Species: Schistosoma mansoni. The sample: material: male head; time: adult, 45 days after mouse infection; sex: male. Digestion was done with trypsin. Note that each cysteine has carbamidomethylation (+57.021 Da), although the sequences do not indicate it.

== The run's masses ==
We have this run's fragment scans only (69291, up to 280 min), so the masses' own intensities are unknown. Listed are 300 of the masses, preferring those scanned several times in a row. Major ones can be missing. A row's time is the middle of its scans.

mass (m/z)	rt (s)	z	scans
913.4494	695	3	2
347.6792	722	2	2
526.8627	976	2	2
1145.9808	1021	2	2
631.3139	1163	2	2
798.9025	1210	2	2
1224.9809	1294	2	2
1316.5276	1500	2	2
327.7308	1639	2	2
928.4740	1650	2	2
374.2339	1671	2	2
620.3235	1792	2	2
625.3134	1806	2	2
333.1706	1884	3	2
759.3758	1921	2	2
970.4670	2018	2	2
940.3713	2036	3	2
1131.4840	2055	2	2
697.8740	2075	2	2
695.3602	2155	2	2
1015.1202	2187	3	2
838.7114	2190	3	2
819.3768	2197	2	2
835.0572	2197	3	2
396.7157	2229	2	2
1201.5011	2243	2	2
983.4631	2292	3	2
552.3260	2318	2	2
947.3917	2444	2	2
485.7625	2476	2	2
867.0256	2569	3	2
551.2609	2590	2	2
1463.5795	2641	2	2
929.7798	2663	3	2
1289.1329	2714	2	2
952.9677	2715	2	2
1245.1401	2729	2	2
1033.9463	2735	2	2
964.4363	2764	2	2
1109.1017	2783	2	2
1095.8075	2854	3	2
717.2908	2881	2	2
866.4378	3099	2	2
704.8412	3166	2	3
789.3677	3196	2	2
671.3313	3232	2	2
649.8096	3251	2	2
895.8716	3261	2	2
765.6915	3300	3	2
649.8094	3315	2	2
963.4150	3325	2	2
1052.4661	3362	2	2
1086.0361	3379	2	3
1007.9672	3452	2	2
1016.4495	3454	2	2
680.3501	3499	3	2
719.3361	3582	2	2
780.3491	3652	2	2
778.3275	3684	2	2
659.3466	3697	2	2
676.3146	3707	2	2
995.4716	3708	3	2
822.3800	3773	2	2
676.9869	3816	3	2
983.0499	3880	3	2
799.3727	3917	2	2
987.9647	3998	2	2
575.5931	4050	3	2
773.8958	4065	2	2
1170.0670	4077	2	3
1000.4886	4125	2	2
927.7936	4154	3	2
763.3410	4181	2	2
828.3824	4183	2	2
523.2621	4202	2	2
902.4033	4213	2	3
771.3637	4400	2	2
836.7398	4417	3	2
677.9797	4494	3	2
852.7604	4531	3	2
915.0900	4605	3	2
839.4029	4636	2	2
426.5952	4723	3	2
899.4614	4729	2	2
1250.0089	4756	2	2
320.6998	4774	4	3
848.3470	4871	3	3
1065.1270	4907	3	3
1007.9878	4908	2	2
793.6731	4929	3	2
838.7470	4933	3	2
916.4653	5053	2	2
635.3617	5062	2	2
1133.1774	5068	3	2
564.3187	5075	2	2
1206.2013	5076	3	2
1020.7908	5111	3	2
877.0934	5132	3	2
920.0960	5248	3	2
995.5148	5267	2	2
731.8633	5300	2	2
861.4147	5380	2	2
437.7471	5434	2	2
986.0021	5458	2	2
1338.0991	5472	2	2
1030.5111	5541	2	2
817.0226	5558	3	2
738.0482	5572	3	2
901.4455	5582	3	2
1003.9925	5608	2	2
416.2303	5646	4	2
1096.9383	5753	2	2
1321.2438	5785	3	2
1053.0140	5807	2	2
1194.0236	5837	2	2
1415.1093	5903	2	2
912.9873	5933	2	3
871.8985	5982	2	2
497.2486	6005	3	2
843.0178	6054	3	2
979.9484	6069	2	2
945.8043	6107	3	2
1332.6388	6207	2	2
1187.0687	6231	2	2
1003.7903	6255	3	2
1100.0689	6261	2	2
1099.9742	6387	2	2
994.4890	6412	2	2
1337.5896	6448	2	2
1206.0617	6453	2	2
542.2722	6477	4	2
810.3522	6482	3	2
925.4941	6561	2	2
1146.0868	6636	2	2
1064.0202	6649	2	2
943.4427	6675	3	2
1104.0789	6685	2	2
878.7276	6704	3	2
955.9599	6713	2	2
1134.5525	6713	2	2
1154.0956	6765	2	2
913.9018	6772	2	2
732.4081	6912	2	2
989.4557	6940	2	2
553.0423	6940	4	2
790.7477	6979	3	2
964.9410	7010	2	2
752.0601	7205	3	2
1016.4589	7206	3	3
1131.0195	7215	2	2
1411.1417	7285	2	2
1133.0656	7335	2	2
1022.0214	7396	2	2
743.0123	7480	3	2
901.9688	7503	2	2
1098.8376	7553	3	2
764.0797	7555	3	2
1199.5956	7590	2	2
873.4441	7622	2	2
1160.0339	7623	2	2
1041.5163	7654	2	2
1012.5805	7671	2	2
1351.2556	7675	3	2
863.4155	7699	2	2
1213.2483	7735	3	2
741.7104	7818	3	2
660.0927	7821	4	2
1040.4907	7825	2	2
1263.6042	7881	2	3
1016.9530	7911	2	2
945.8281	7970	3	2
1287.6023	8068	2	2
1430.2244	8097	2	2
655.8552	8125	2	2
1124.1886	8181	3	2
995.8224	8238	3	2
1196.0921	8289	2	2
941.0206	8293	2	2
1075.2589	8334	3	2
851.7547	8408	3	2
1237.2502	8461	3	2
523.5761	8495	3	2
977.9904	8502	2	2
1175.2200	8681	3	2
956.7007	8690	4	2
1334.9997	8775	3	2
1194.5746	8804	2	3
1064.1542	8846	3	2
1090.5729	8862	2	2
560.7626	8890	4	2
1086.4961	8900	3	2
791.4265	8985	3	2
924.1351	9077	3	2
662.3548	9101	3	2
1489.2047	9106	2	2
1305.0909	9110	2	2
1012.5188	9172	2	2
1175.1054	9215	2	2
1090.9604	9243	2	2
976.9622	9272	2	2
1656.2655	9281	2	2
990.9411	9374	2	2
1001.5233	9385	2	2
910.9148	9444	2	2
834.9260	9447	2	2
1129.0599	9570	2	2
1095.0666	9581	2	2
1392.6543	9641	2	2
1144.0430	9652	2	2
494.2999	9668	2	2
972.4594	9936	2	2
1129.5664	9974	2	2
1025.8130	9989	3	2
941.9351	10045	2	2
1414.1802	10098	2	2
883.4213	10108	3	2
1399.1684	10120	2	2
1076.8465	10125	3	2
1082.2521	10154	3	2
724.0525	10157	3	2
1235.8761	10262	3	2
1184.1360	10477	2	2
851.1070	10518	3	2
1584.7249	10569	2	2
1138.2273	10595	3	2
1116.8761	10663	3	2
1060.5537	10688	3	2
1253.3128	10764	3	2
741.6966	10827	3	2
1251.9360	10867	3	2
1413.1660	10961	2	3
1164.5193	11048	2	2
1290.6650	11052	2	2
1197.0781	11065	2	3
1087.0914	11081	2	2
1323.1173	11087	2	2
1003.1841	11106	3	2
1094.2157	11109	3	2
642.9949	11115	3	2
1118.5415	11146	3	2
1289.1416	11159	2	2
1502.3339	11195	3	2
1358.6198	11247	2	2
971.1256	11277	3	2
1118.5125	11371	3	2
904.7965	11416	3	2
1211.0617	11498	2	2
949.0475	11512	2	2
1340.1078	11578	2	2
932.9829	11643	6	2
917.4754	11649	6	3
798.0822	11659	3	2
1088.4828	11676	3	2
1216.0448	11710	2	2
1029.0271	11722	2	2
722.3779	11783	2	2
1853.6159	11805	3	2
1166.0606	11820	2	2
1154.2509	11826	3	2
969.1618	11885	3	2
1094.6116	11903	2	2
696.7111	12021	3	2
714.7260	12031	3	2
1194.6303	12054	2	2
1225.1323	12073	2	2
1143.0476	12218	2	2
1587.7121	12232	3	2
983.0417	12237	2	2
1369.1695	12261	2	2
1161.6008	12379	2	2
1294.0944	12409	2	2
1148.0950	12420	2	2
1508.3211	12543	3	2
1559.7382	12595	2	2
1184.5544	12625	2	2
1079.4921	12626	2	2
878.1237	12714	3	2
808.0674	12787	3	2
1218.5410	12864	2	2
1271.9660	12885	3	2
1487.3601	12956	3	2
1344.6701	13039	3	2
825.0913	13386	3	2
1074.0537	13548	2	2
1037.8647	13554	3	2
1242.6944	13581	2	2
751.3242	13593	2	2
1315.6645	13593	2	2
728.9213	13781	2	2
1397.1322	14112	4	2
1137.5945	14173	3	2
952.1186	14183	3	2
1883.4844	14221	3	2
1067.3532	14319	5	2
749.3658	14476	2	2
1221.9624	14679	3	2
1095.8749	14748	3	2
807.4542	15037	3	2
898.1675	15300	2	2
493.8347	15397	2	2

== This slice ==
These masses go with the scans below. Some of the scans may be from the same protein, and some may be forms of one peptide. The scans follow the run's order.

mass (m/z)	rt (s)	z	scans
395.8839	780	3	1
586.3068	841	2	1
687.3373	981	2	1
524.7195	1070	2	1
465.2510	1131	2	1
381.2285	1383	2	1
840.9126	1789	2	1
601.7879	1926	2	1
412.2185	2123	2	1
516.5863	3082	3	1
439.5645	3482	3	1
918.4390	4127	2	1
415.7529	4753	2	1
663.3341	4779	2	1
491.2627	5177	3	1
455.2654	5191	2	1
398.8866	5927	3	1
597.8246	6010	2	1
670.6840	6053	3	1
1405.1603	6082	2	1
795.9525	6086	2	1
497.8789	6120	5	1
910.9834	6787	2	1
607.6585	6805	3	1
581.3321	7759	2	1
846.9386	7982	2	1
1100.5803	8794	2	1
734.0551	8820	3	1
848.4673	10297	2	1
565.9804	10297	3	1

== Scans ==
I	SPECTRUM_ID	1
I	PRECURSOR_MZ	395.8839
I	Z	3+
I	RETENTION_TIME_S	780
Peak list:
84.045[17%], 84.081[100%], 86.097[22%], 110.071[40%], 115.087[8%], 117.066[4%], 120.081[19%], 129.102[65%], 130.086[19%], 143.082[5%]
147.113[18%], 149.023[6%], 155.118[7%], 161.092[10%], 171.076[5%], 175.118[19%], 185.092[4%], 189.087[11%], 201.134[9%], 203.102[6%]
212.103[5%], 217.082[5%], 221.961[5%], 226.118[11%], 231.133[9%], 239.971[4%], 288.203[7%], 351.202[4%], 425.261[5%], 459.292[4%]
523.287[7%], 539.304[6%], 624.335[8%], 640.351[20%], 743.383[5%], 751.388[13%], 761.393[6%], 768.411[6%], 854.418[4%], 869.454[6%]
Assigned peaks: 147.113: y1; 351.202: y3; 523.287: y5; 624.335: y6; 761.393: y7; 129.102: y1-H2O; 130.086: y1-NH3; 743.383: y7-H2O; 84.045: imm Q-NH3; 84.081: imm K-NH3; 110.071: imm H; 120.081: imm F
Candidate: KAPQHTATGFK
Confidence: very strong, 99%
Could also be: nothing close

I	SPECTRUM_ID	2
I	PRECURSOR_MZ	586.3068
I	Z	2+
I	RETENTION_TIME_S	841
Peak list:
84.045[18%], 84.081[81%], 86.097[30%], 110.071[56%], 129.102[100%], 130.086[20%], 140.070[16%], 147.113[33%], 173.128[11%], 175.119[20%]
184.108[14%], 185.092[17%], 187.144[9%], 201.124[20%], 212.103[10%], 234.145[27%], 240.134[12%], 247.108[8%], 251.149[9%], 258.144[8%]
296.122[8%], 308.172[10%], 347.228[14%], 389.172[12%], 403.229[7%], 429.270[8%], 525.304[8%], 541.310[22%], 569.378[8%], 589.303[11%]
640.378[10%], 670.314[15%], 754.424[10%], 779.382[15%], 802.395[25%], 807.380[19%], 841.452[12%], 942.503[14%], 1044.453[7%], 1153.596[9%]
Assigned peaks: 147.113: y1; 234.145: y2; 347.228: y3; 541.310: y5; 640.378: y6; 754.424: y7; 841.452: y8; 942.503: y9; 129.102: y1-H2O; 130.086: y1-NH3; 212.103: b2-H2O; 670.314: b7-H2O; 807.380: b8-H2O; 308.172: int. GHL; 84.045: imm Q-NH3; 84.081: imm K-NH3; 86.097: imm L/I; 110.071: imm H
Candidate: QTTSNVGHLSK
Confidence: very strong, 99%
Could also be: nothing close

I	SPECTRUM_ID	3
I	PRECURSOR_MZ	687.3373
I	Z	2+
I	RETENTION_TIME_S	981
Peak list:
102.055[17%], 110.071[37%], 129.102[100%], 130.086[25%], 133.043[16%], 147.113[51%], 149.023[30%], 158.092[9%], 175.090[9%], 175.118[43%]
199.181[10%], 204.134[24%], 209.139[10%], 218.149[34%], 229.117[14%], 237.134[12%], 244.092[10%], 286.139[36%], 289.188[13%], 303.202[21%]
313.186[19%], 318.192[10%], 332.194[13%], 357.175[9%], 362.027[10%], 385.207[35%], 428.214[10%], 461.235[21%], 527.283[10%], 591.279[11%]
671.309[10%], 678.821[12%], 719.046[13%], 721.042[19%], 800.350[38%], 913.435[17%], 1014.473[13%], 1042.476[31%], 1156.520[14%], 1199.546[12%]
Assigned peaks: 147.113: y1; 218.149: y2; 332.194: y3; 461.235: y4; 671.309: b5; 800.350: b6; 913.435: b7; 1042.476: b8; 1156.520: b9; 129.102: y1-H2O; 130.086: y1-NH3; 102.055: a1; 678.821: parent-NH3++; 357.175: int. LEN; 428.214: int. LENA
Candidate: EREQQELENAK
Confidence: very strong, 99%
Could also be: nothing close

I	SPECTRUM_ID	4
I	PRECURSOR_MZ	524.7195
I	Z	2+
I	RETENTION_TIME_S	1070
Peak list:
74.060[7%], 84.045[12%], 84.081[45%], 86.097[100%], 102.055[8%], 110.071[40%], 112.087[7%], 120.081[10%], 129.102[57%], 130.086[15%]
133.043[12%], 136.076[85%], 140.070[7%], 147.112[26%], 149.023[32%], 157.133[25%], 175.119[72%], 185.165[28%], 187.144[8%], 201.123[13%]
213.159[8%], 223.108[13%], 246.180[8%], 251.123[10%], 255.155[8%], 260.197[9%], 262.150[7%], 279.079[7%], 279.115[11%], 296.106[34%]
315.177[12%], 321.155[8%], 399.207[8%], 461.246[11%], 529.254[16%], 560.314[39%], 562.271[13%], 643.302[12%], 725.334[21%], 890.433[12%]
Assigned peaks: 175.119: y1; 262.150: y2; 399.207: y3; 562.271: y4; 725.334: y5; 133.043: a1; 296.106: a2; 110.071: imm H; 112.087: imm R-NH3; 136.076: imm Y
Candidate: CYYYHSR
Confidence: very strong, 99%
Could also be: nothing close

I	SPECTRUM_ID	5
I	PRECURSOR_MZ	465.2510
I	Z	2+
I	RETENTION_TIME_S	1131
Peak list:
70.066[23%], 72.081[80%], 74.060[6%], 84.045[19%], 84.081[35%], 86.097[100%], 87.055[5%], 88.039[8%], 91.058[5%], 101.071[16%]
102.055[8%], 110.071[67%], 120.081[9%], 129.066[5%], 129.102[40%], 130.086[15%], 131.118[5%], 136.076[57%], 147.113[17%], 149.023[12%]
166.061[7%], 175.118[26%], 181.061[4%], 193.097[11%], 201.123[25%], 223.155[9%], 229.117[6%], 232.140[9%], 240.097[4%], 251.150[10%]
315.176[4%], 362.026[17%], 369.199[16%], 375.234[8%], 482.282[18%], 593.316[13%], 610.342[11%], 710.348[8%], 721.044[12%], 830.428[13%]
Assigned peaks: 175.118: y1; 232.140: y2; 369.199: y3; 482.282: y4; 610.342: y5; 830.428: y7; 593.316: y5-NH3; 129.102: a2; 223.155: int. LH-CO; 251.150: int. LH; 72.081: imm V; 84.045: imm Q-NH3; 86.097: imm L/I; 101.071: imm Q; 110.071: imm H; 136.076: imm Y
Candidate: VGYQLHGR
Confidence: strong, 90%
Could also be: nothing close

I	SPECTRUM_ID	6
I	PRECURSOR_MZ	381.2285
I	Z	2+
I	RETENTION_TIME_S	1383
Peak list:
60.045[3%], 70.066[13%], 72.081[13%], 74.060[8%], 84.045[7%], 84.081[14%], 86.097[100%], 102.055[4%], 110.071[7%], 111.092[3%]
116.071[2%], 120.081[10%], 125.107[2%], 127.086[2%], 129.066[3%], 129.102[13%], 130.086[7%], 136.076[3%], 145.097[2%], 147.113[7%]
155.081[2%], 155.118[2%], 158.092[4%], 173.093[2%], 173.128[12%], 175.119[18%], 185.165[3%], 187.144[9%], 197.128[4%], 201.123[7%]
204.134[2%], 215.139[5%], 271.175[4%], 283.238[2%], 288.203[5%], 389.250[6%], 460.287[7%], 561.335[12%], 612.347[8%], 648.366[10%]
Assigned peaks: 175.119: y1; 288.203: y2; 389.250: y3; 460.287: y4; 561.335: y5; 648.366: y6; 201.123: b2; 158.092: y1-NH3; 271.175: y2-NH3; 173.128: a2; 145.097: int. TA-CO; 155.081: int. TA-H2O; 173.093: int. TA; 187.144: int. TL-CO; 197.128: int. TL-H2O; 215.139: int. TL; 60.045: imm S; 74.060: imm T; 86.097: imm L/I
Candidate: LSTATLR
Confidence: very strong, 99%
Could also be: nothing close

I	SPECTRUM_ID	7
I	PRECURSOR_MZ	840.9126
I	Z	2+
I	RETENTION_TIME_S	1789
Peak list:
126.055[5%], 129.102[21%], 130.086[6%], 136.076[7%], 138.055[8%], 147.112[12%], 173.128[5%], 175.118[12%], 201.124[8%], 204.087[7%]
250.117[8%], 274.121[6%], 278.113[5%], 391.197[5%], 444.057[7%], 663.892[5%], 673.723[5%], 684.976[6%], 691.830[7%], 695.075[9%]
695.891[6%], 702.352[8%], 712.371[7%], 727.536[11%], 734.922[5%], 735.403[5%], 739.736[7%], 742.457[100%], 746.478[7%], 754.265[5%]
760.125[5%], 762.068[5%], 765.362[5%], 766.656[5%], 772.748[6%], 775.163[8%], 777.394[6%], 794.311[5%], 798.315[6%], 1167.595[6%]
Assigned peaks: 147.112: y1; 702.352: y11++; 278.113: b2; 391.197: b3; 129.102: y1-H2O; 130.086: y1-NH3; 250.117: a2; 136.076: imm Y
Candidate: NYLHYQLHEQAHK
Confidence: strong, 90%
Could also be: nothing close

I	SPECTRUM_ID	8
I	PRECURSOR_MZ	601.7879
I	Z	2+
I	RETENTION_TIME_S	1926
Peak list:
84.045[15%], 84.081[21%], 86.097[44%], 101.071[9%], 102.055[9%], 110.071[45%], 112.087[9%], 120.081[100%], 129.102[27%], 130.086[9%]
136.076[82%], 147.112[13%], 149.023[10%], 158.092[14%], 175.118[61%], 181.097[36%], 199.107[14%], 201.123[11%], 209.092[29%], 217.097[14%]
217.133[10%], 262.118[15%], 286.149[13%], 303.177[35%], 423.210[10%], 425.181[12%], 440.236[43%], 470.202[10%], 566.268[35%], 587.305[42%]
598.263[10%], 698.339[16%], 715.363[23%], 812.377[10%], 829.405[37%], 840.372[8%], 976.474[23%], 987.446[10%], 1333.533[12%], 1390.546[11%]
Assigned peaks: 175.118: y1; 303.177: y2; 440.236: y3; 587.305: y4; 715.363: y5; 829.405: y6; 976.474: y7; 158.092: y1-NH3; 286.149: y2-NH3; 423.210: y3-NH3; 698.339: y5-NH3; 812.377: y6-NH3; 209.092: b2-H2O; 470.202: b4-H2O; 598.263: b5-H2O; 102.055: a1; 199.107: a2; 262.118: int. FN; 84.045: imm E-H2O; 101.071: imm Q; 110.071: imm H; 112.087: imm R-NH3; 120.081: imm F
Candidate: EPFNQFHQR
Confidence: very strong, 99%
Could also be: nothing close

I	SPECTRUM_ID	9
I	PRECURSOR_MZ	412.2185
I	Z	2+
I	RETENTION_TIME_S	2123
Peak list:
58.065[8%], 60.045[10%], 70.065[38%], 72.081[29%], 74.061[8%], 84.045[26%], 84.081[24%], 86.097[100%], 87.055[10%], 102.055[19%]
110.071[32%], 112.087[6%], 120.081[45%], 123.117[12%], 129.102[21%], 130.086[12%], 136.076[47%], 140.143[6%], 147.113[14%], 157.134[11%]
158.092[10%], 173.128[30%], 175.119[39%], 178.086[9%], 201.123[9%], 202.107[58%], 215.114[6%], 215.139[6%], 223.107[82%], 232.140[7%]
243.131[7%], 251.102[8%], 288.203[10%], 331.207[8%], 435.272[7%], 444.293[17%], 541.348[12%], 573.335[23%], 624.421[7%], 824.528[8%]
Assigned peaks: 175.119: y1; 232.140: y2; 331.207: y3; 444.293: y4; 573.335: y5; 251.102: b2; 158.092: y1-NH3; 215.114: y2-NH3; 60.045: a1; 223.107: a2; 72.081: imm V; 84.045: imm E-H2O; 86.097: imm L/I; 102.055: imm E; 112.087: imm R-NH3; 136.076: imm Y
Candidate: SYELVGR
Confidence: very strong, 99%
Could also be: nothing close

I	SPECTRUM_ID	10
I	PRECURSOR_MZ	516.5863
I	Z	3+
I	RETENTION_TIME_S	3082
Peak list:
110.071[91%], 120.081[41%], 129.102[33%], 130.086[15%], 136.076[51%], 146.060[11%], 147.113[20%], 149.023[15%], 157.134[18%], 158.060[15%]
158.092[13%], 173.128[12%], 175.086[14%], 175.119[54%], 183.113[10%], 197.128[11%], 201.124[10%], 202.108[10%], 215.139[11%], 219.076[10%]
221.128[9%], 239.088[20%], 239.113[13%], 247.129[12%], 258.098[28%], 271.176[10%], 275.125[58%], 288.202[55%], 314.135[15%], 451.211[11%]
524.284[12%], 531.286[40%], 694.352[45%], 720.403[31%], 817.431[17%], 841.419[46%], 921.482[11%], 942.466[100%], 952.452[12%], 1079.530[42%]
Assigned peaks: 175.119: y1; 158.092: y1-NH3; 120.081: imm F; 136.076: imm Y
Candidate: WYQAAAYQPFFR
Confidence: weak, 60%
Could also be: nothing close

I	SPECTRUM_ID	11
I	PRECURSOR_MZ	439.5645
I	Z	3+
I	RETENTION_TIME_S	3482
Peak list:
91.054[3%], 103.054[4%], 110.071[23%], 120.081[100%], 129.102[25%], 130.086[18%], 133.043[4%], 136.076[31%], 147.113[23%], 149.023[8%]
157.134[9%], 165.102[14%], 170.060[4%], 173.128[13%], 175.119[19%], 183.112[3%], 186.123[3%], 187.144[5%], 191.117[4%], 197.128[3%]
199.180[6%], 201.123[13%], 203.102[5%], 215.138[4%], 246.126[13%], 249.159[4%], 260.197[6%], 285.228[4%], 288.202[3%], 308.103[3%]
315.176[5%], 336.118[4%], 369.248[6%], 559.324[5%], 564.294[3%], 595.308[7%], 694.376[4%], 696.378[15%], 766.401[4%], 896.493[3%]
Assigned peaks: 147.113: y1; 559.324: y5; 696.378: y6; 896.493: y8; 308.103: b2; 129.102: y1-H2O; 130.086: y1-NH3; 173.128: int. LS-CO; 183.112: int. LS-H2O; 201.123: int. LS; 110.071: imm H; 120.081: imm F; 133.043: imm C(cam)
Candidate: FCLSIHNQAVK
Confidence: very strong, 99%
Could also be: nothing close

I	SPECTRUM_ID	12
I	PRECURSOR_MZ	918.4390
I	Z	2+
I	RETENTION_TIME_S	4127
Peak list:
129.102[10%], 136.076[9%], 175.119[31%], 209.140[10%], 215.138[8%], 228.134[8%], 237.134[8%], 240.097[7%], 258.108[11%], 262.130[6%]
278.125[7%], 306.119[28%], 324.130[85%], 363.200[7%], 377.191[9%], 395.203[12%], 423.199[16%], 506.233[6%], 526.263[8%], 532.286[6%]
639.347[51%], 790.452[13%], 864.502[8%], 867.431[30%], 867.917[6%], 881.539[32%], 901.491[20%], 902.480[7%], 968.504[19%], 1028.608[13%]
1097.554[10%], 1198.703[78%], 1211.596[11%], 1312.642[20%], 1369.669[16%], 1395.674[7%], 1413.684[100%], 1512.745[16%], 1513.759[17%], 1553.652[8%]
Assigned peaks: 175.119: y1; 363.200: y3; 526.263: y4; 639.347: y5; 968.504: y8; 1097.554: y9; 1211.596: y10; 1312.642: y11; 1413.684: y12; 1512.745: y13; 324.130: b3; 423.199: b4; 1395.674: y12-H2O; 306.119: b3-H2O; 506.233: b5-H2O; 395.203: a4; 209.140: int. HV-CO; 215.138: int. TL; 237.134: int. HV; 136.076: imm Y; 1513.759: y13 M+1
Candidate: EGHVTTNETLDLYSTR
Confidence: very strong, 99%
Could also be: nothing close

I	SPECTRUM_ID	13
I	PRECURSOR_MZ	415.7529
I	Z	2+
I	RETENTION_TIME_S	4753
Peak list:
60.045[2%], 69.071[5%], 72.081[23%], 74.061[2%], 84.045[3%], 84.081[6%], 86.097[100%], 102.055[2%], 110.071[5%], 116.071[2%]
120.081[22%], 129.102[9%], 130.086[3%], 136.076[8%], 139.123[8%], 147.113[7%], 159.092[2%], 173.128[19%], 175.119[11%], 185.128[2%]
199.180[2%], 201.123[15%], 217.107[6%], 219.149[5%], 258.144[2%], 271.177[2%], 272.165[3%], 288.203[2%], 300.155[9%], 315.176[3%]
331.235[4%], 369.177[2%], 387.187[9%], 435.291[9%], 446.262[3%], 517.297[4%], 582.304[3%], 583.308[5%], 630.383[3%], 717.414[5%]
Assigned peaks: 147.113: y1; 331.235: y3; 446.262: y4; 517.297: y5; 630.383: y6; 717.414: y7; 201.123: b2; 129.102: y1-H2O; 130.086: y1-NH3; 173.128: a2; 185.128: int. LA; 300.155: int. LAD; 387.187: int. SLAD; 60.045: imm S; 84.081: imm K-NH3; 86.097: imm L/I
Candidate: ISLADIAK
Confidence: very strong, 99%
Could also be: nothing close

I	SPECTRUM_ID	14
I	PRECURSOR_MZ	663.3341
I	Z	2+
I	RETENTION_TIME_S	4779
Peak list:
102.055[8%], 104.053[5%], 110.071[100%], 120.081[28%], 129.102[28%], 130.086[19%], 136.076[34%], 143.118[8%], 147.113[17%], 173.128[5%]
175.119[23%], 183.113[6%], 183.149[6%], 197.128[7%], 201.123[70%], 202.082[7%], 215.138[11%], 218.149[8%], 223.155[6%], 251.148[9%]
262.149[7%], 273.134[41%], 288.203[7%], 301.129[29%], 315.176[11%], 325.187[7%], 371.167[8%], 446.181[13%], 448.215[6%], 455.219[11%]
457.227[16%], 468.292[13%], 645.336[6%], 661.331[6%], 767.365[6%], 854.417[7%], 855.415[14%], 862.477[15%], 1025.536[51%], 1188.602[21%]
Assigned peaks: 175.119: y1; 862.477: y7; 1025.536: y8; 1188.602: y9; 301.129: b2; 645.336: y5-NH3; 446.181: b3-H2O; 273.134: a2; 173.128: int. SL-CO; 183.113: int. SL-H2O; 201.123: int. SL; 325.187: int. PIN; 110.071: imm H; 136.076: imm Y
Candidate: HYYSLPINYR
Confidence: strong, 90%
Could also be: nothing close

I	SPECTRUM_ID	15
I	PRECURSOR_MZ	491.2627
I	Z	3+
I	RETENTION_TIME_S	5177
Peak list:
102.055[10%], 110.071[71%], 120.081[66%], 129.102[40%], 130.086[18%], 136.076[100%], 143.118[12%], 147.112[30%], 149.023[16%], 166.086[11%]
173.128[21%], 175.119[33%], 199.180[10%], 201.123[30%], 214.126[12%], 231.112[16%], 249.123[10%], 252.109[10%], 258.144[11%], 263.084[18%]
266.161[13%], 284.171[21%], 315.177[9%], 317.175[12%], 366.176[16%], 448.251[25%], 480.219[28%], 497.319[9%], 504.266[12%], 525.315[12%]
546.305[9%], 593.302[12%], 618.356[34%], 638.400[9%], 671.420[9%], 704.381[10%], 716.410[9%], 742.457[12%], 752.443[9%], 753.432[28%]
Assigned peaks: 147.112: y1; 284.171: y2; 546.305: y4; 716.410: y6; 366.176: b3; 480.219: b4; 593.302: b5; 129.102: y1-H2O; 130.086: y1-NH3; 266.161: y2-H2O; 201.123: a2; 252.109: int. HN; 110.071: imm H; 136.076: imm Y
Candidate: DIHNLYGLYVHK
Confidence: very strong, 99%
Could also be: nothing close
Probable second peptide in the scan: SIRPAINVGLSVSR (3+), giving 175.119: y1; 448.251: y4; 525.315: b5; 618.356: y6; 638.400: b6; 752.443: b7

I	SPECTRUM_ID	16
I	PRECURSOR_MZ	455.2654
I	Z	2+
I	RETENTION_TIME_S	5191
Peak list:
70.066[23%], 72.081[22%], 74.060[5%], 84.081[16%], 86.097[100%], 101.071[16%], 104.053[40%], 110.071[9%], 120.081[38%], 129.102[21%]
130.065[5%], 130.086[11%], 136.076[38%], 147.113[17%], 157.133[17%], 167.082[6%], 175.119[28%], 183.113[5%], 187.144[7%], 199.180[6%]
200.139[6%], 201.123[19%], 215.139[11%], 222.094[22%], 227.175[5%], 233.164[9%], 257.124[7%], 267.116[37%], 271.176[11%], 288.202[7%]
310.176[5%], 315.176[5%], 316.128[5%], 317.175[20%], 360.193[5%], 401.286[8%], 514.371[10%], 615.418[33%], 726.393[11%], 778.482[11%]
Assigned peaks: 175.119: y1; 288.202: y2; 401.286: y3; 514.371: y4; 615.418: y5; 778.482: y6; 271.176: y2-NH3; 267.116: a2; 187.144: int. TL-CO; 199.180: int. LI-CO; 215.139: int. TL; 227.175: int. LI; 74.060: imm T; 86.097: imm L/I; 104.053: imm M; 136.076: imm Y
Candidate: MYTLIIR
Confidence: very strong, 99%
Could also be: nothing close

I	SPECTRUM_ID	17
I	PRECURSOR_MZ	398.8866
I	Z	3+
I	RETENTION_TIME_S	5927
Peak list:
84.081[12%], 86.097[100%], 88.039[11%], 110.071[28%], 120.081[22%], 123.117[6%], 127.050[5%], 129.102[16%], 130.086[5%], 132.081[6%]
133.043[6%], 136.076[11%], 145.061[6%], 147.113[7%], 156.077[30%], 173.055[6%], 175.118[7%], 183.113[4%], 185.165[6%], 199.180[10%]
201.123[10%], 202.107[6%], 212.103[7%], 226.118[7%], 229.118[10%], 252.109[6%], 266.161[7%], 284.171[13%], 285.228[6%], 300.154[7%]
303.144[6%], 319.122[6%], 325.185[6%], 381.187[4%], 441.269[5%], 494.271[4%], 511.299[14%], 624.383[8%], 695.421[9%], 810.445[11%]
Assigned peaks: 147.113: y1; 284.171: y2; 511.299: y4; 624.383: y5; 695.421: y6; 810.445: y7; 173.055: b2; 129.102: y1-H2O; 130.086: y1-NH3; 266.161: y2-H2O; 381.187: y3-NH3; 494.271: y4-NH3; 88.039: a1; 145.061: a2; 201.123: int. ID-CO; 229.118: int. ID; 252.109: int. NH; 300.154: int. IDA; 84.081: imm K-NH3; 86.097: imm L/I; 110.071: imm H
Candidate: DGVIDAIINHK
Confidence: very strong, 99%
Could also be: nothing close

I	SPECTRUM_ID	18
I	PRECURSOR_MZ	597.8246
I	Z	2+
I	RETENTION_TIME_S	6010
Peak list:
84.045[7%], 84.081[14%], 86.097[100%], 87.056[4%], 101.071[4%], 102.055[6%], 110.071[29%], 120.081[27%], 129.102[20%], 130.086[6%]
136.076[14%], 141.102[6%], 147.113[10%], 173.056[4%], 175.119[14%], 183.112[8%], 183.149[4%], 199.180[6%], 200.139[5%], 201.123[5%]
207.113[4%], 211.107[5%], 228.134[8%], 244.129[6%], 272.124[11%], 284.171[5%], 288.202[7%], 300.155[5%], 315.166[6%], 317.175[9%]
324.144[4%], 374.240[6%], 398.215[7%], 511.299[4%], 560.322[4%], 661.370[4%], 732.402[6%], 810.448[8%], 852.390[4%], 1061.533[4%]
Same neutral mass as scan 17, in a different charge state. Recurring here: scan 17's b2, y1, y2, y4 and y7.
Assigned peaks: 147.113: y1; 284.171: y2; 398.215: y3; 511.299: y4; 810.448: y7; 173.056: b2; 272.124: b3; 129.102: y1-H2O; 130.086: y1-NH3; 244.129: a3; 200.139: int. IN-CO; 228.134: int. IN; 300.155: int. IDA; 84.081: imm K-NH3; 86.097: imm L/I; 87.056: imm N; 110.071: imm H
Candidate: DGVIDAIINHK
Confidence: very strong, 99%
Could also be: nothing close

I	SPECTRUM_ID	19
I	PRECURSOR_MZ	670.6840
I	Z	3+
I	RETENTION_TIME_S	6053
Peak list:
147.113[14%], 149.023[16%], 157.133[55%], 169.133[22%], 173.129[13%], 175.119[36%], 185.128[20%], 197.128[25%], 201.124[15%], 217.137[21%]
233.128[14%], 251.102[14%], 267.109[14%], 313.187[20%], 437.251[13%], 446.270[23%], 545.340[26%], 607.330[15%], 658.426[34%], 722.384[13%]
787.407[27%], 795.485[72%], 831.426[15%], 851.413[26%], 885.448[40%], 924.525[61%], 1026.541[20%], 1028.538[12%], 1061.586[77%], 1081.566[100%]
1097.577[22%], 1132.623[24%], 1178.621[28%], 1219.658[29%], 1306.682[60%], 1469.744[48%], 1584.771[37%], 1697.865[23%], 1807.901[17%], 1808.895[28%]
Assigned peaks: 175.119: y1; 446.270: y4; 545.340: y5; 658.426: y6; 795.485: y7; 924.525: y8; 1061.586: y9; 1132.623: y10; 1219.658: y11; 1306.682: y12; 1469.744: y13; 1584.771: y14; 1697.865: y15; 185.128: b2; 313.187: b3; 1807.901: y16-H2O; 1808.895: y16-NH3; 157.133: a2; 251.102: int. YS; 267.109: int. HE; 437.251: int. HLVS
Candidate: AIQLDYSSAHEHLVSALR
Confidence: very strong, 99%
Could also be: nothing close

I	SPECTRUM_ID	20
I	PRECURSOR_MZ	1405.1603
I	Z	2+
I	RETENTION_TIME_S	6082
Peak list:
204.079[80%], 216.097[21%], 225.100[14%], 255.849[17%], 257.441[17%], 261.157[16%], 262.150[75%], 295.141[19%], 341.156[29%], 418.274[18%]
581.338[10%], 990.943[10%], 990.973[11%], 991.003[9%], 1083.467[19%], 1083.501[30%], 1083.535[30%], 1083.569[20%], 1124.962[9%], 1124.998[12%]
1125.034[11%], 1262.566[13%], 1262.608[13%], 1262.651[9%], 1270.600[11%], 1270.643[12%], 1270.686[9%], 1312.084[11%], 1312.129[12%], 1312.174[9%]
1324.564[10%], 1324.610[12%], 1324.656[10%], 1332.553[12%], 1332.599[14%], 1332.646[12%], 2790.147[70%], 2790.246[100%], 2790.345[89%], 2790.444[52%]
Assigned peaks: no ion series assigned
Candidate: unknown

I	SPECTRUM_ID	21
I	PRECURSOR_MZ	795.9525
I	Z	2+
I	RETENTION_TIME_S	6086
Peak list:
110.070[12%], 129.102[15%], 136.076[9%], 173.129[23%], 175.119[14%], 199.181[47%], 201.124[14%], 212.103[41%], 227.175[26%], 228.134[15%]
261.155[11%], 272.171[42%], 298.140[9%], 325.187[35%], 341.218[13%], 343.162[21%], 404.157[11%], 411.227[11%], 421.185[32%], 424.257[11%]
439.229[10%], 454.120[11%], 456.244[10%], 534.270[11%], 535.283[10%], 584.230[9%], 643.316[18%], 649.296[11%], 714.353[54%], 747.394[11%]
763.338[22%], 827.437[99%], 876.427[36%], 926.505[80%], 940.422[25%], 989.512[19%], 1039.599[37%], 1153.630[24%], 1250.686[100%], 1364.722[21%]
Assigned peaks: 175.119: y1; 272.171: y2; 643.316: y5; 714.353: y6; 827.437: y7; 926.505: y8; 1153.630: y10; 1250.686: y11; 1364.722: y12; 227.175: b2; 341.218: b3; 535.283: b5-NH3; 199.181: a2; 212.103: int. NP; 228.134: int. IN; 325.187: int. INP; 424.257: int. PNLV; 439.229: int. INPN
Candidate: LINPNLVIANQEPR
Confidence: very strong, 99%
Could also be: nothing close

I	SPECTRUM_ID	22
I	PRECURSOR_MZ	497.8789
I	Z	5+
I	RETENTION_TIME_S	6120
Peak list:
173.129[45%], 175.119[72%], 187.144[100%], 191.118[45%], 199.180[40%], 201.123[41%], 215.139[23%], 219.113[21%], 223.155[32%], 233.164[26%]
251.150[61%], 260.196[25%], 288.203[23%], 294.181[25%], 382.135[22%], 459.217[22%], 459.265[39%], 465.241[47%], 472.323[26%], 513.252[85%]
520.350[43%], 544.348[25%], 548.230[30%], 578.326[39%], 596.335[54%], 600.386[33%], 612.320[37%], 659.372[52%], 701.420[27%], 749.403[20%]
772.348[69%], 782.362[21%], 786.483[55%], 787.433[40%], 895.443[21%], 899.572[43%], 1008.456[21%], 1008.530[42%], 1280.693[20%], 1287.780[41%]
Assigned peaks: 175.119: y1; 459.265: y4; 596.335: y5; 513.252: b10++; 1008.456: b10-NH3
Candidate: QTTSNVGHLSKPTIQALIHGLNR
Confidence: weak, 60%
Could also be: nothing close
Probable second peptide in the scan: HLVDLEGADGLNLK (3+), giving 251.150: b2; 260.196: y2; 544.348: y5; 578.326: b5; 659.372: y6; 787.433: y8

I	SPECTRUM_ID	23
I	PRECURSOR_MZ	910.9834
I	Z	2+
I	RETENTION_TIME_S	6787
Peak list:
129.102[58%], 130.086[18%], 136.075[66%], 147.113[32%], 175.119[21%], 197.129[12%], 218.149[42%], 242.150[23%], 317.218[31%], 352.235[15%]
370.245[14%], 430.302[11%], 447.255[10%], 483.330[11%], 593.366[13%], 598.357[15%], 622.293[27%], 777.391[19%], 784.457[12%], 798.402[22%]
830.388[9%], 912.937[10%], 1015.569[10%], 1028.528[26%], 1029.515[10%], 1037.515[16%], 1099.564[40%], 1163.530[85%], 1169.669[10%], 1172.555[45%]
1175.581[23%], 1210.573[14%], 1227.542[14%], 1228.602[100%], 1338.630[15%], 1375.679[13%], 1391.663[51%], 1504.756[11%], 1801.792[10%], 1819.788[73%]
Assigned peaks: 147.113: y1; 218.149: y2; 317.218: y3; 430.302: y4; 593.366: y5; 1037.515: y9; 1338.630: y12; 370.245: b3; 483.330: b4; 598.357: b5; 784.457: b7; 1028.528: b9; 1099.564: b10; 1228.602: b11; 1391.663: b12; 1504.756: b13; 129.102: y1-H2O; 130.086: y1-NH3; 352.235: b3-H2O; 242.150: int. LQ; 136.075: imm Y
Candidate: KLQLDSVEDAEYIVAK
Confidence: very strong, 99%
Could also be: nothing close

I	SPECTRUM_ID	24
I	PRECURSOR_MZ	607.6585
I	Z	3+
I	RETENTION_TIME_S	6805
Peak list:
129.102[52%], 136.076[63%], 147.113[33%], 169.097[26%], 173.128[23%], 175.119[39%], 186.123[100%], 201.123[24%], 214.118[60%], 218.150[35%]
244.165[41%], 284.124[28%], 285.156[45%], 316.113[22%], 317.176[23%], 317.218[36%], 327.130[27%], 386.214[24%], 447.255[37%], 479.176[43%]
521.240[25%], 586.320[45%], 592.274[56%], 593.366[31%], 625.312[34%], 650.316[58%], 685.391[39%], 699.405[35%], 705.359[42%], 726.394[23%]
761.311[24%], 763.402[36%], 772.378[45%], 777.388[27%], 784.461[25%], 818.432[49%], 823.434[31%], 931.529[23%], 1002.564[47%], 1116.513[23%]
The same neutral mass as scan 23, in a different charge state and at about the same time. Shared peaks include scan 23's b7, y1, y2, y3 and y5.
Assigned peaks: 147.113: y1; 218.150: y2; 317.218: y3; 593.366: y5; 685.391: b6; 784.461: b7; 129.102: y1-H2O; 201.123: y2-NH3; 136.076: imm Y
Candidate: KLQLDSVEDAEYIVAK
Confidence: strong, 90%
Could also be: nothing close

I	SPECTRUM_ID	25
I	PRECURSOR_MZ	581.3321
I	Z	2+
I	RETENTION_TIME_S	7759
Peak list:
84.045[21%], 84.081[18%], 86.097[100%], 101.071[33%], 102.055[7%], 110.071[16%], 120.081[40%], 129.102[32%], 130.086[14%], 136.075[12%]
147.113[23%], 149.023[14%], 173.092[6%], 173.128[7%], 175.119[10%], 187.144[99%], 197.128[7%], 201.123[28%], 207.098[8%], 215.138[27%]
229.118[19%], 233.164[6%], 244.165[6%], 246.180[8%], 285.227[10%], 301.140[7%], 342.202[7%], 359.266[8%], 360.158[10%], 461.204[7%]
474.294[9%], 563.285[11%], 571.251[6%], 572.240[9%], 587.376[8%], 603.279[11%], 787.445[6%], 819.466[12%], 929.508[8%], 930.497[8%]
Assigned peaks: 147.113: y1; 246.180: y2; 359.266: y3; 474.294: y4; 587.376: y5; 819.466: y7; 215.138: b2; 129.102: y1-H2O; 130.086: y1-NH3; 929.508: y8-H2O; 930.497: y8-NH3; 197.128: b2-H2O; 187.144: a2; 201.123: int. LD-CO; 229.118: int. LD; 342.202: int. LDL; 360.158: int. MLD; 461.204: int. TMLD; 84.045: imm Q-NH3; 84.081: imm K-NH3; 86.097: imm L/I; 101.071: imm Q
Candidate: TLQTMLDLVK
Confidence: very strong, 99%
Could also be: nothing close

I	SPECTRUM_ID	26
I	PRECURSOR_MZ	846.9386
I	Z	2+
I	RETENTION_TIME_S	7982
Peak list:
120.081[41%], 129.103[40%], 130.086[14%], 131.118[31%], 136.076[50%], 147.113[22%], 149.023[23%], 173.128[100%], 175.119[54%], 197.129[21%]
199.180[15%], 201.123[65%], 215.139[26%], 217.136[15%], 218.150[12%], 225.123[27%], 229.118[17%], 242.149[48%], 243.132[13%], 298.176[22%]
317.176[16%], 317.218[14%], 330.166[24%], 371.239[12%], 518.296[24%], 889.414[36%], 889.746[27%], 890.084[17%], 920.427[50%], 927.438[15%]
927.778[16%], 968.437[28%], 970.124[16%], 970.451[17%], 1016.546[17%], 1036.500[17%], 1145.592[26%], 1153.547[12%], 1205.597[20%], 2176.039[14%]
Against scan 23, this peptide measures about 128.09 Da lighter. Shared peaks include that scan's y1, y2 and y3. Shifted by that mass: scan 23's b3 to 242.149 (b2 here).
Assigned peaks: 147.113: y1; 218.150: y2; 317.218: y3; 242.149: b2; 129.103: y1-H2O; 130.086: y1-NH3; 201.123: y2-NH3; 1205.597: y11-H2O; 225.123: b2-NH3; 136.076: imm Y
Candidate: LQLDSVEDAEYIVAK
Confidence: strong, 90%
Could also be: nothing close

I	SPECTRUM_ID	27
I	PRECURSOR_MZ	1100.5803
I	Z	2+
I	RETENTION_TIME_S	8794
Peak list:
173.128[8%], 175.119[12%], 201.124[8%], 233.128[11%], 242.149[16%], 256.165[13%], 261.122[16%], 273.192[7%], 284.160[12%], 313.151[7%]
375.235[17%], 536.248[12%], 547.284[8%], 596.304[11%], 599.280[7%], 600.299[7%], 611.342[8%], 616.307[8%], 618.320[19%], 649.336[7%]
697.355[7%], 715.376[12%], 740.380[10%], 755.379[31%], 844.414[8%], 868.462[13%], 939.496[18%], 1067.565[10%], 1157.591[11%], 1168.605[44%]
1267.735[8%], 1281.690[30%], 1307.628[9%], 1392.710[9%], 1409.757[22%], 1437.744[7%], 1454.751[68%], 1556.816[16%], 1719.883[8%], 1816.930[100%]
Assigned peaks: 175.119: y1; 375.235: y3; 547.284: y5; 618.320: y6; 755.379: y7; 868.462: y8; 939.496: y9; 1067.565: y10; 1168.605: y11; 1281.690: y12; 1409.757: y13; 1556.816: y14; 1719.883: y15; 1816.930: y16; 256.165: b3; 1392.710: y13-NH3; 173.128: int. LS-CO; 201.124: int. LS; 233.128: int. PY-CO; 242.149: int. LQ; 261.122: int. PY; 536.248: int. QPYF; 649.336: int. PYFQL
Candidate: AALQPYFQLTQAIHAGDLSR
Confidence: very strong, 99%
Could also be: nothing close

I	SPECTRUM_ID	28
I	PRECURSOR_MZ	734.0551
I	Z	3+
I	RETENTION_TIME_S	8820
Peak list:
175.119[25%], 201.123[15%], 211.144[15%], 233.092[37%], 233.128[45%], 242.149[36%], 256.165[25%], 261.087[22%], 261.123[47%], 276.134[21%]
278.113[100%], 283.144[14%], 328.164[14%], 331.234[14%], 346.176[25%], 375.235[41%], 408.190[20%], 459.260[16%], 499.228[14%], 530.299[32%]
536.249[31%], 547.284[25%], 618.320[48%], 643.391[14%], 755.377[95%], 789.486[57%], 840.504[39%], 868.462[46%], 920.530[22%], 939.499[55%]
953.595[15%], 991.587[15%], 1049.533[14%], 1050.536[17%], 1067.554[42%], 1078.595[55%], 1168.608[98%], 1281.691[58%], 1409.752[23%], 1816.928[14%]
The same neutral mass as scan 27, in a different charge state and at about the same time. The peaks in common include scan 27's y7, y8, y9, y10, y11, y12, y13 and y16.
Assigned peaks: 175.119: y1; 375.235: y3; 547.284: y5; 618.320: y6; 755.377: y7; 868.462: y8; 939.499: y9; 1067.554: y10; 1168.608: y11; 1281.691: y12; 1409.752: y13; 1816.928: y16; 256.165: b3; 1050.536: y10-NH3; 201.123: int. LS; 233.128: int. PY-CO; 242.149: int. LQ; 261.123: int. PY; 276.134: int. FQ; 408.190: int. PYF; 536.249: int. QPYF
Candidate: AALQPYFQLTQAIHAGDLSR
Confidence: very strong, 99%
Could also be: nothing close

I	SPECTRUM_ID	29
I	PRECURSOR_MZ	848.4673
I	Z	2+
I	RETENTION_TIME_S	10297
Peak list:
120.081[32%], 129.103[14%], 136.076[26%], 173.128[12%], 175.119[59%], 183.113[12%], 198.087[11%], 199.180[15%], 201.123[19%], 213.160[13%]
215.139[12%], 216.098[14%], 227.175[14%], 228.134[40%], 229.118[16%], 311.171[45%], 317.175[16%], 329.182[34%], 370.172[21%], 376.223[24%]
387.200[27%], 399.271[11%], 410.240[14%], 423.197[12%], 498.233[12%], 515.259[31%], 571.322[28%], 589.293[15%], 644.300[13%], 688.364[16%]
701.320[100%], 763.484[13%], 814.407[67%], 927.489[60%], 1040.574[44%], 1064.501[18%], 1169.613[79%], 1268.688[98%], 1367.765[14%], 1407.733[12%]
Assigned peaks: 175.119: y1; 387.200: y3; 515.259: y4; 644.300: y5; 701.320: y6; 814.407: y7; 927.489: y8; 1040.574: y9; 1169.613: y10; 1268.688: y11; 1367.765: y12; 228.134: b2; 329.182: b3; 370.172: y3-NH3; 498.233: y4-NH3; 311.171: b3-H2O; 410.240: b4-H2O; 173.128: int. TV-CO; 183.113: int. TV-H2O; 198.087: int. NT-H2O; 199.180: int. LL-CO; 201.123: int. TV; 216.098: int. NT; 227.175: int. LL; 229.118: int. VE
Candidate: LNTVVELLLGEQPDR
Confidence: very strong, 99%
Could also be: nothing close

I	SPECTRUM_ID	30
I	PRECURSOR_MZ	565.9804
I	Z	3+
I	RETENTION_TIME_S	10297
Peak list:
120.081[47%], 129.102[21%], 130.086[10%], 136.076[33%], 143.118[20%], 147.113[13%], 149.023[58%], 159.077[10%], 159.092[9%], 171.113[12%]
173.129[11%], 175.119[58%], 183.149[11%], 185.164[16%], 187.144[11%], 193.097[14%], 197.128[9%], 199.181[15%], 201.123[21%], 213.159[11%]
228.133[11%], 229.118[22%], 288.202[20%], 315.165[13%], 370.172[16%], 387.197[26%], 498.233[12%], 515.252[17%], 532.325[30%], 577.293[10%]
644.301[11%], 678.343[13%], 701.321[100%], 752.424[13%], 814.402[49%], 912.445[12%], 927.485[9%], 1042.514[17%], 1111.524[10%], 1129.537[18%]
The same neutral mass as scan 29, at another charge and at about the same time. The peaks in common include scan 29's b2, y1, y3, y4, y5, y6, y7 and y8.
Assigned peaks: 175.119: y1; 387.197: y3; 515.252: y4; 644.301: y5; 701.321: y6; 814.402: y7; 927.485: y8; 228.133: b2; 370.172: y3-NH3; 498.233: y4-NH3; 752.424: b7-NH3; 315.165: int. NTV
Candidate: LNTVVELLLGEQPDR
Confidence: very strong, 99%
Could also be: nothing close

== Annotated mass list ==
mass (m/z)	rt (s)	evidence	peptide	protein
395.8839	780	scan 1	KAPQHTATGFK	26S proteasome regulatory subunit RPN3 (G4LV41)
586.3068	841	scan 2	QTTSNVGHLSK	SmPOH
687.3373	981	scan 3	EREQQELENAK	26S proteasome regulatory subunit RPN3 (G4LV41)
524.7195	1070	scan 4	CYYYHSR	26S proteasome regulatory subunit RPN3 (G4LV41)
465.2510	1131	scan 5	VGYQLHGR	-
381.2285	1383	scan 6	LSTATLR	26S proteasome regulatory subunit RPN3 (G4LV41)
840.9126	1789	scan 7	NYLHYQLHEQAHK	26S proteasome regulatory subunit RPN3 (G4LV41)
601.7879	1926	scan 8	EPFNQFHQR	26S proteasome regulatory subunit RPN3 (G4LV41)
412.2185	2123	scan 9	SYELVGR	26S proteasome regulatory subunit RPN3 (G4LV41)
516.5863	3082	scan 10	WYQAAAYQPFFR (uncertain)	Glucosidase II subunit alpha (G4M039), if the peptide is right
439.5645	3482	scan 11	FCLSIHNQAVK	26S proteasome regulatory subunit RPN3 (G4LV41)
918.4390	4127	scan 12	EGHVTTNETLDLYSTR	26S proteasome regulatory subunit RPN3 (G4LV41)
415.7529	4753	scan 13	ISLADIAK	26S proteasome regulatory subunit RPN3 (G4LV41)
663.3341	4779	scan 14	HYYSLPINYR	SmPOH
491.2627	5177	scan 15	DIHNLYGLYVHK	Glucosidase II subunit alpha (G4M039)
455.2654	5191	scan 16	MYTLIIR	26S proteasome regulatory subunit RPN3 (G4LV41)
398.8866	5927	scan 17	DGVIDAIINHK	26S proteasome regulatory subunit RPN3 (G4LV41)
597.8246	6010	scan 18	DGVIDAIINHK	26S proteasome regulatory subunit RPN3 (G4LV41)
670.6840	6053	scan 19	AIQLDYSSAHEHLVSALR	26S proteasome regulatory subunit RPN3 (G4LV41)
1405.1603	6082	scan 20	unassigned	-
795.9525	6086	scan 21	LINPNLVIANQEPR	SmPOH
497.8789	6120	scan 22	QTTSNVGHLSKPTIQALIHGLNR (uncertain)	SmPOH, if the peptide is right
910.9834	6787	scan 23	KLQLDSVEDAEYIVAK	26S proteasome regulatory subunit RPN3 (G4LV41)
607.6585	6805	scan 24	KLQLDSVEDAEYIVAK	26S proteasome regulatory subunit RPN3 (G4LV41)
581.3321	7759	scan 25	TLQTMLDLVK	SmPOH
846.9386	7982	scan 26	LQLDSVEDAEYIVAK	26S proteasome regulatory subunit RPN3 (G4LV41)
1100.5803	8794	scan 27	AALQPYFQLTQAIHAGDLSR	26S proteasome regulatory subunit RPN3 (G4LV41)
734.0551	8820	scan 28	AALQPYFQLTQAIHAGDLSR	26S proteasome regulatory subunit RPN3 (G4LV41)
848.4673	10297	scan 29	LNTVVELLLGEQPDR	26S proteasome regulatory subunit RPN3 (G4LV41)
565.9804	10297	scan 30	LNTVVELLLGEQPDR	26S proteasome regulatory subunit RPN3 (G4LV41)

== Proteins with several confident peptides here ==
- Scans 1, 3, 4, 6, 7, 8, 9, 11, 12, 13, 16, 17, 18, 19, 23, 24, 26, 27, 28, 29 and 30: 17 peptides of 26S proteasome regulatory subunit RPN3 (G4LV41). These scans cover residues 72-85, 97-103, 119-131, 159-187, 193-207, 217-236, 253-259, 279-302, 306-341, 344-354 and 375-385 of its 396 residues.
- Scans 2, 14, 21 and 25: 4 peptides of 26S proteasome non-ATPase regulatory subunit 14 (SmPOH, O16154). These scans cover residues 165-189, 202-211 and 247-256 of its 313 residues. Scan 22 may belong here too.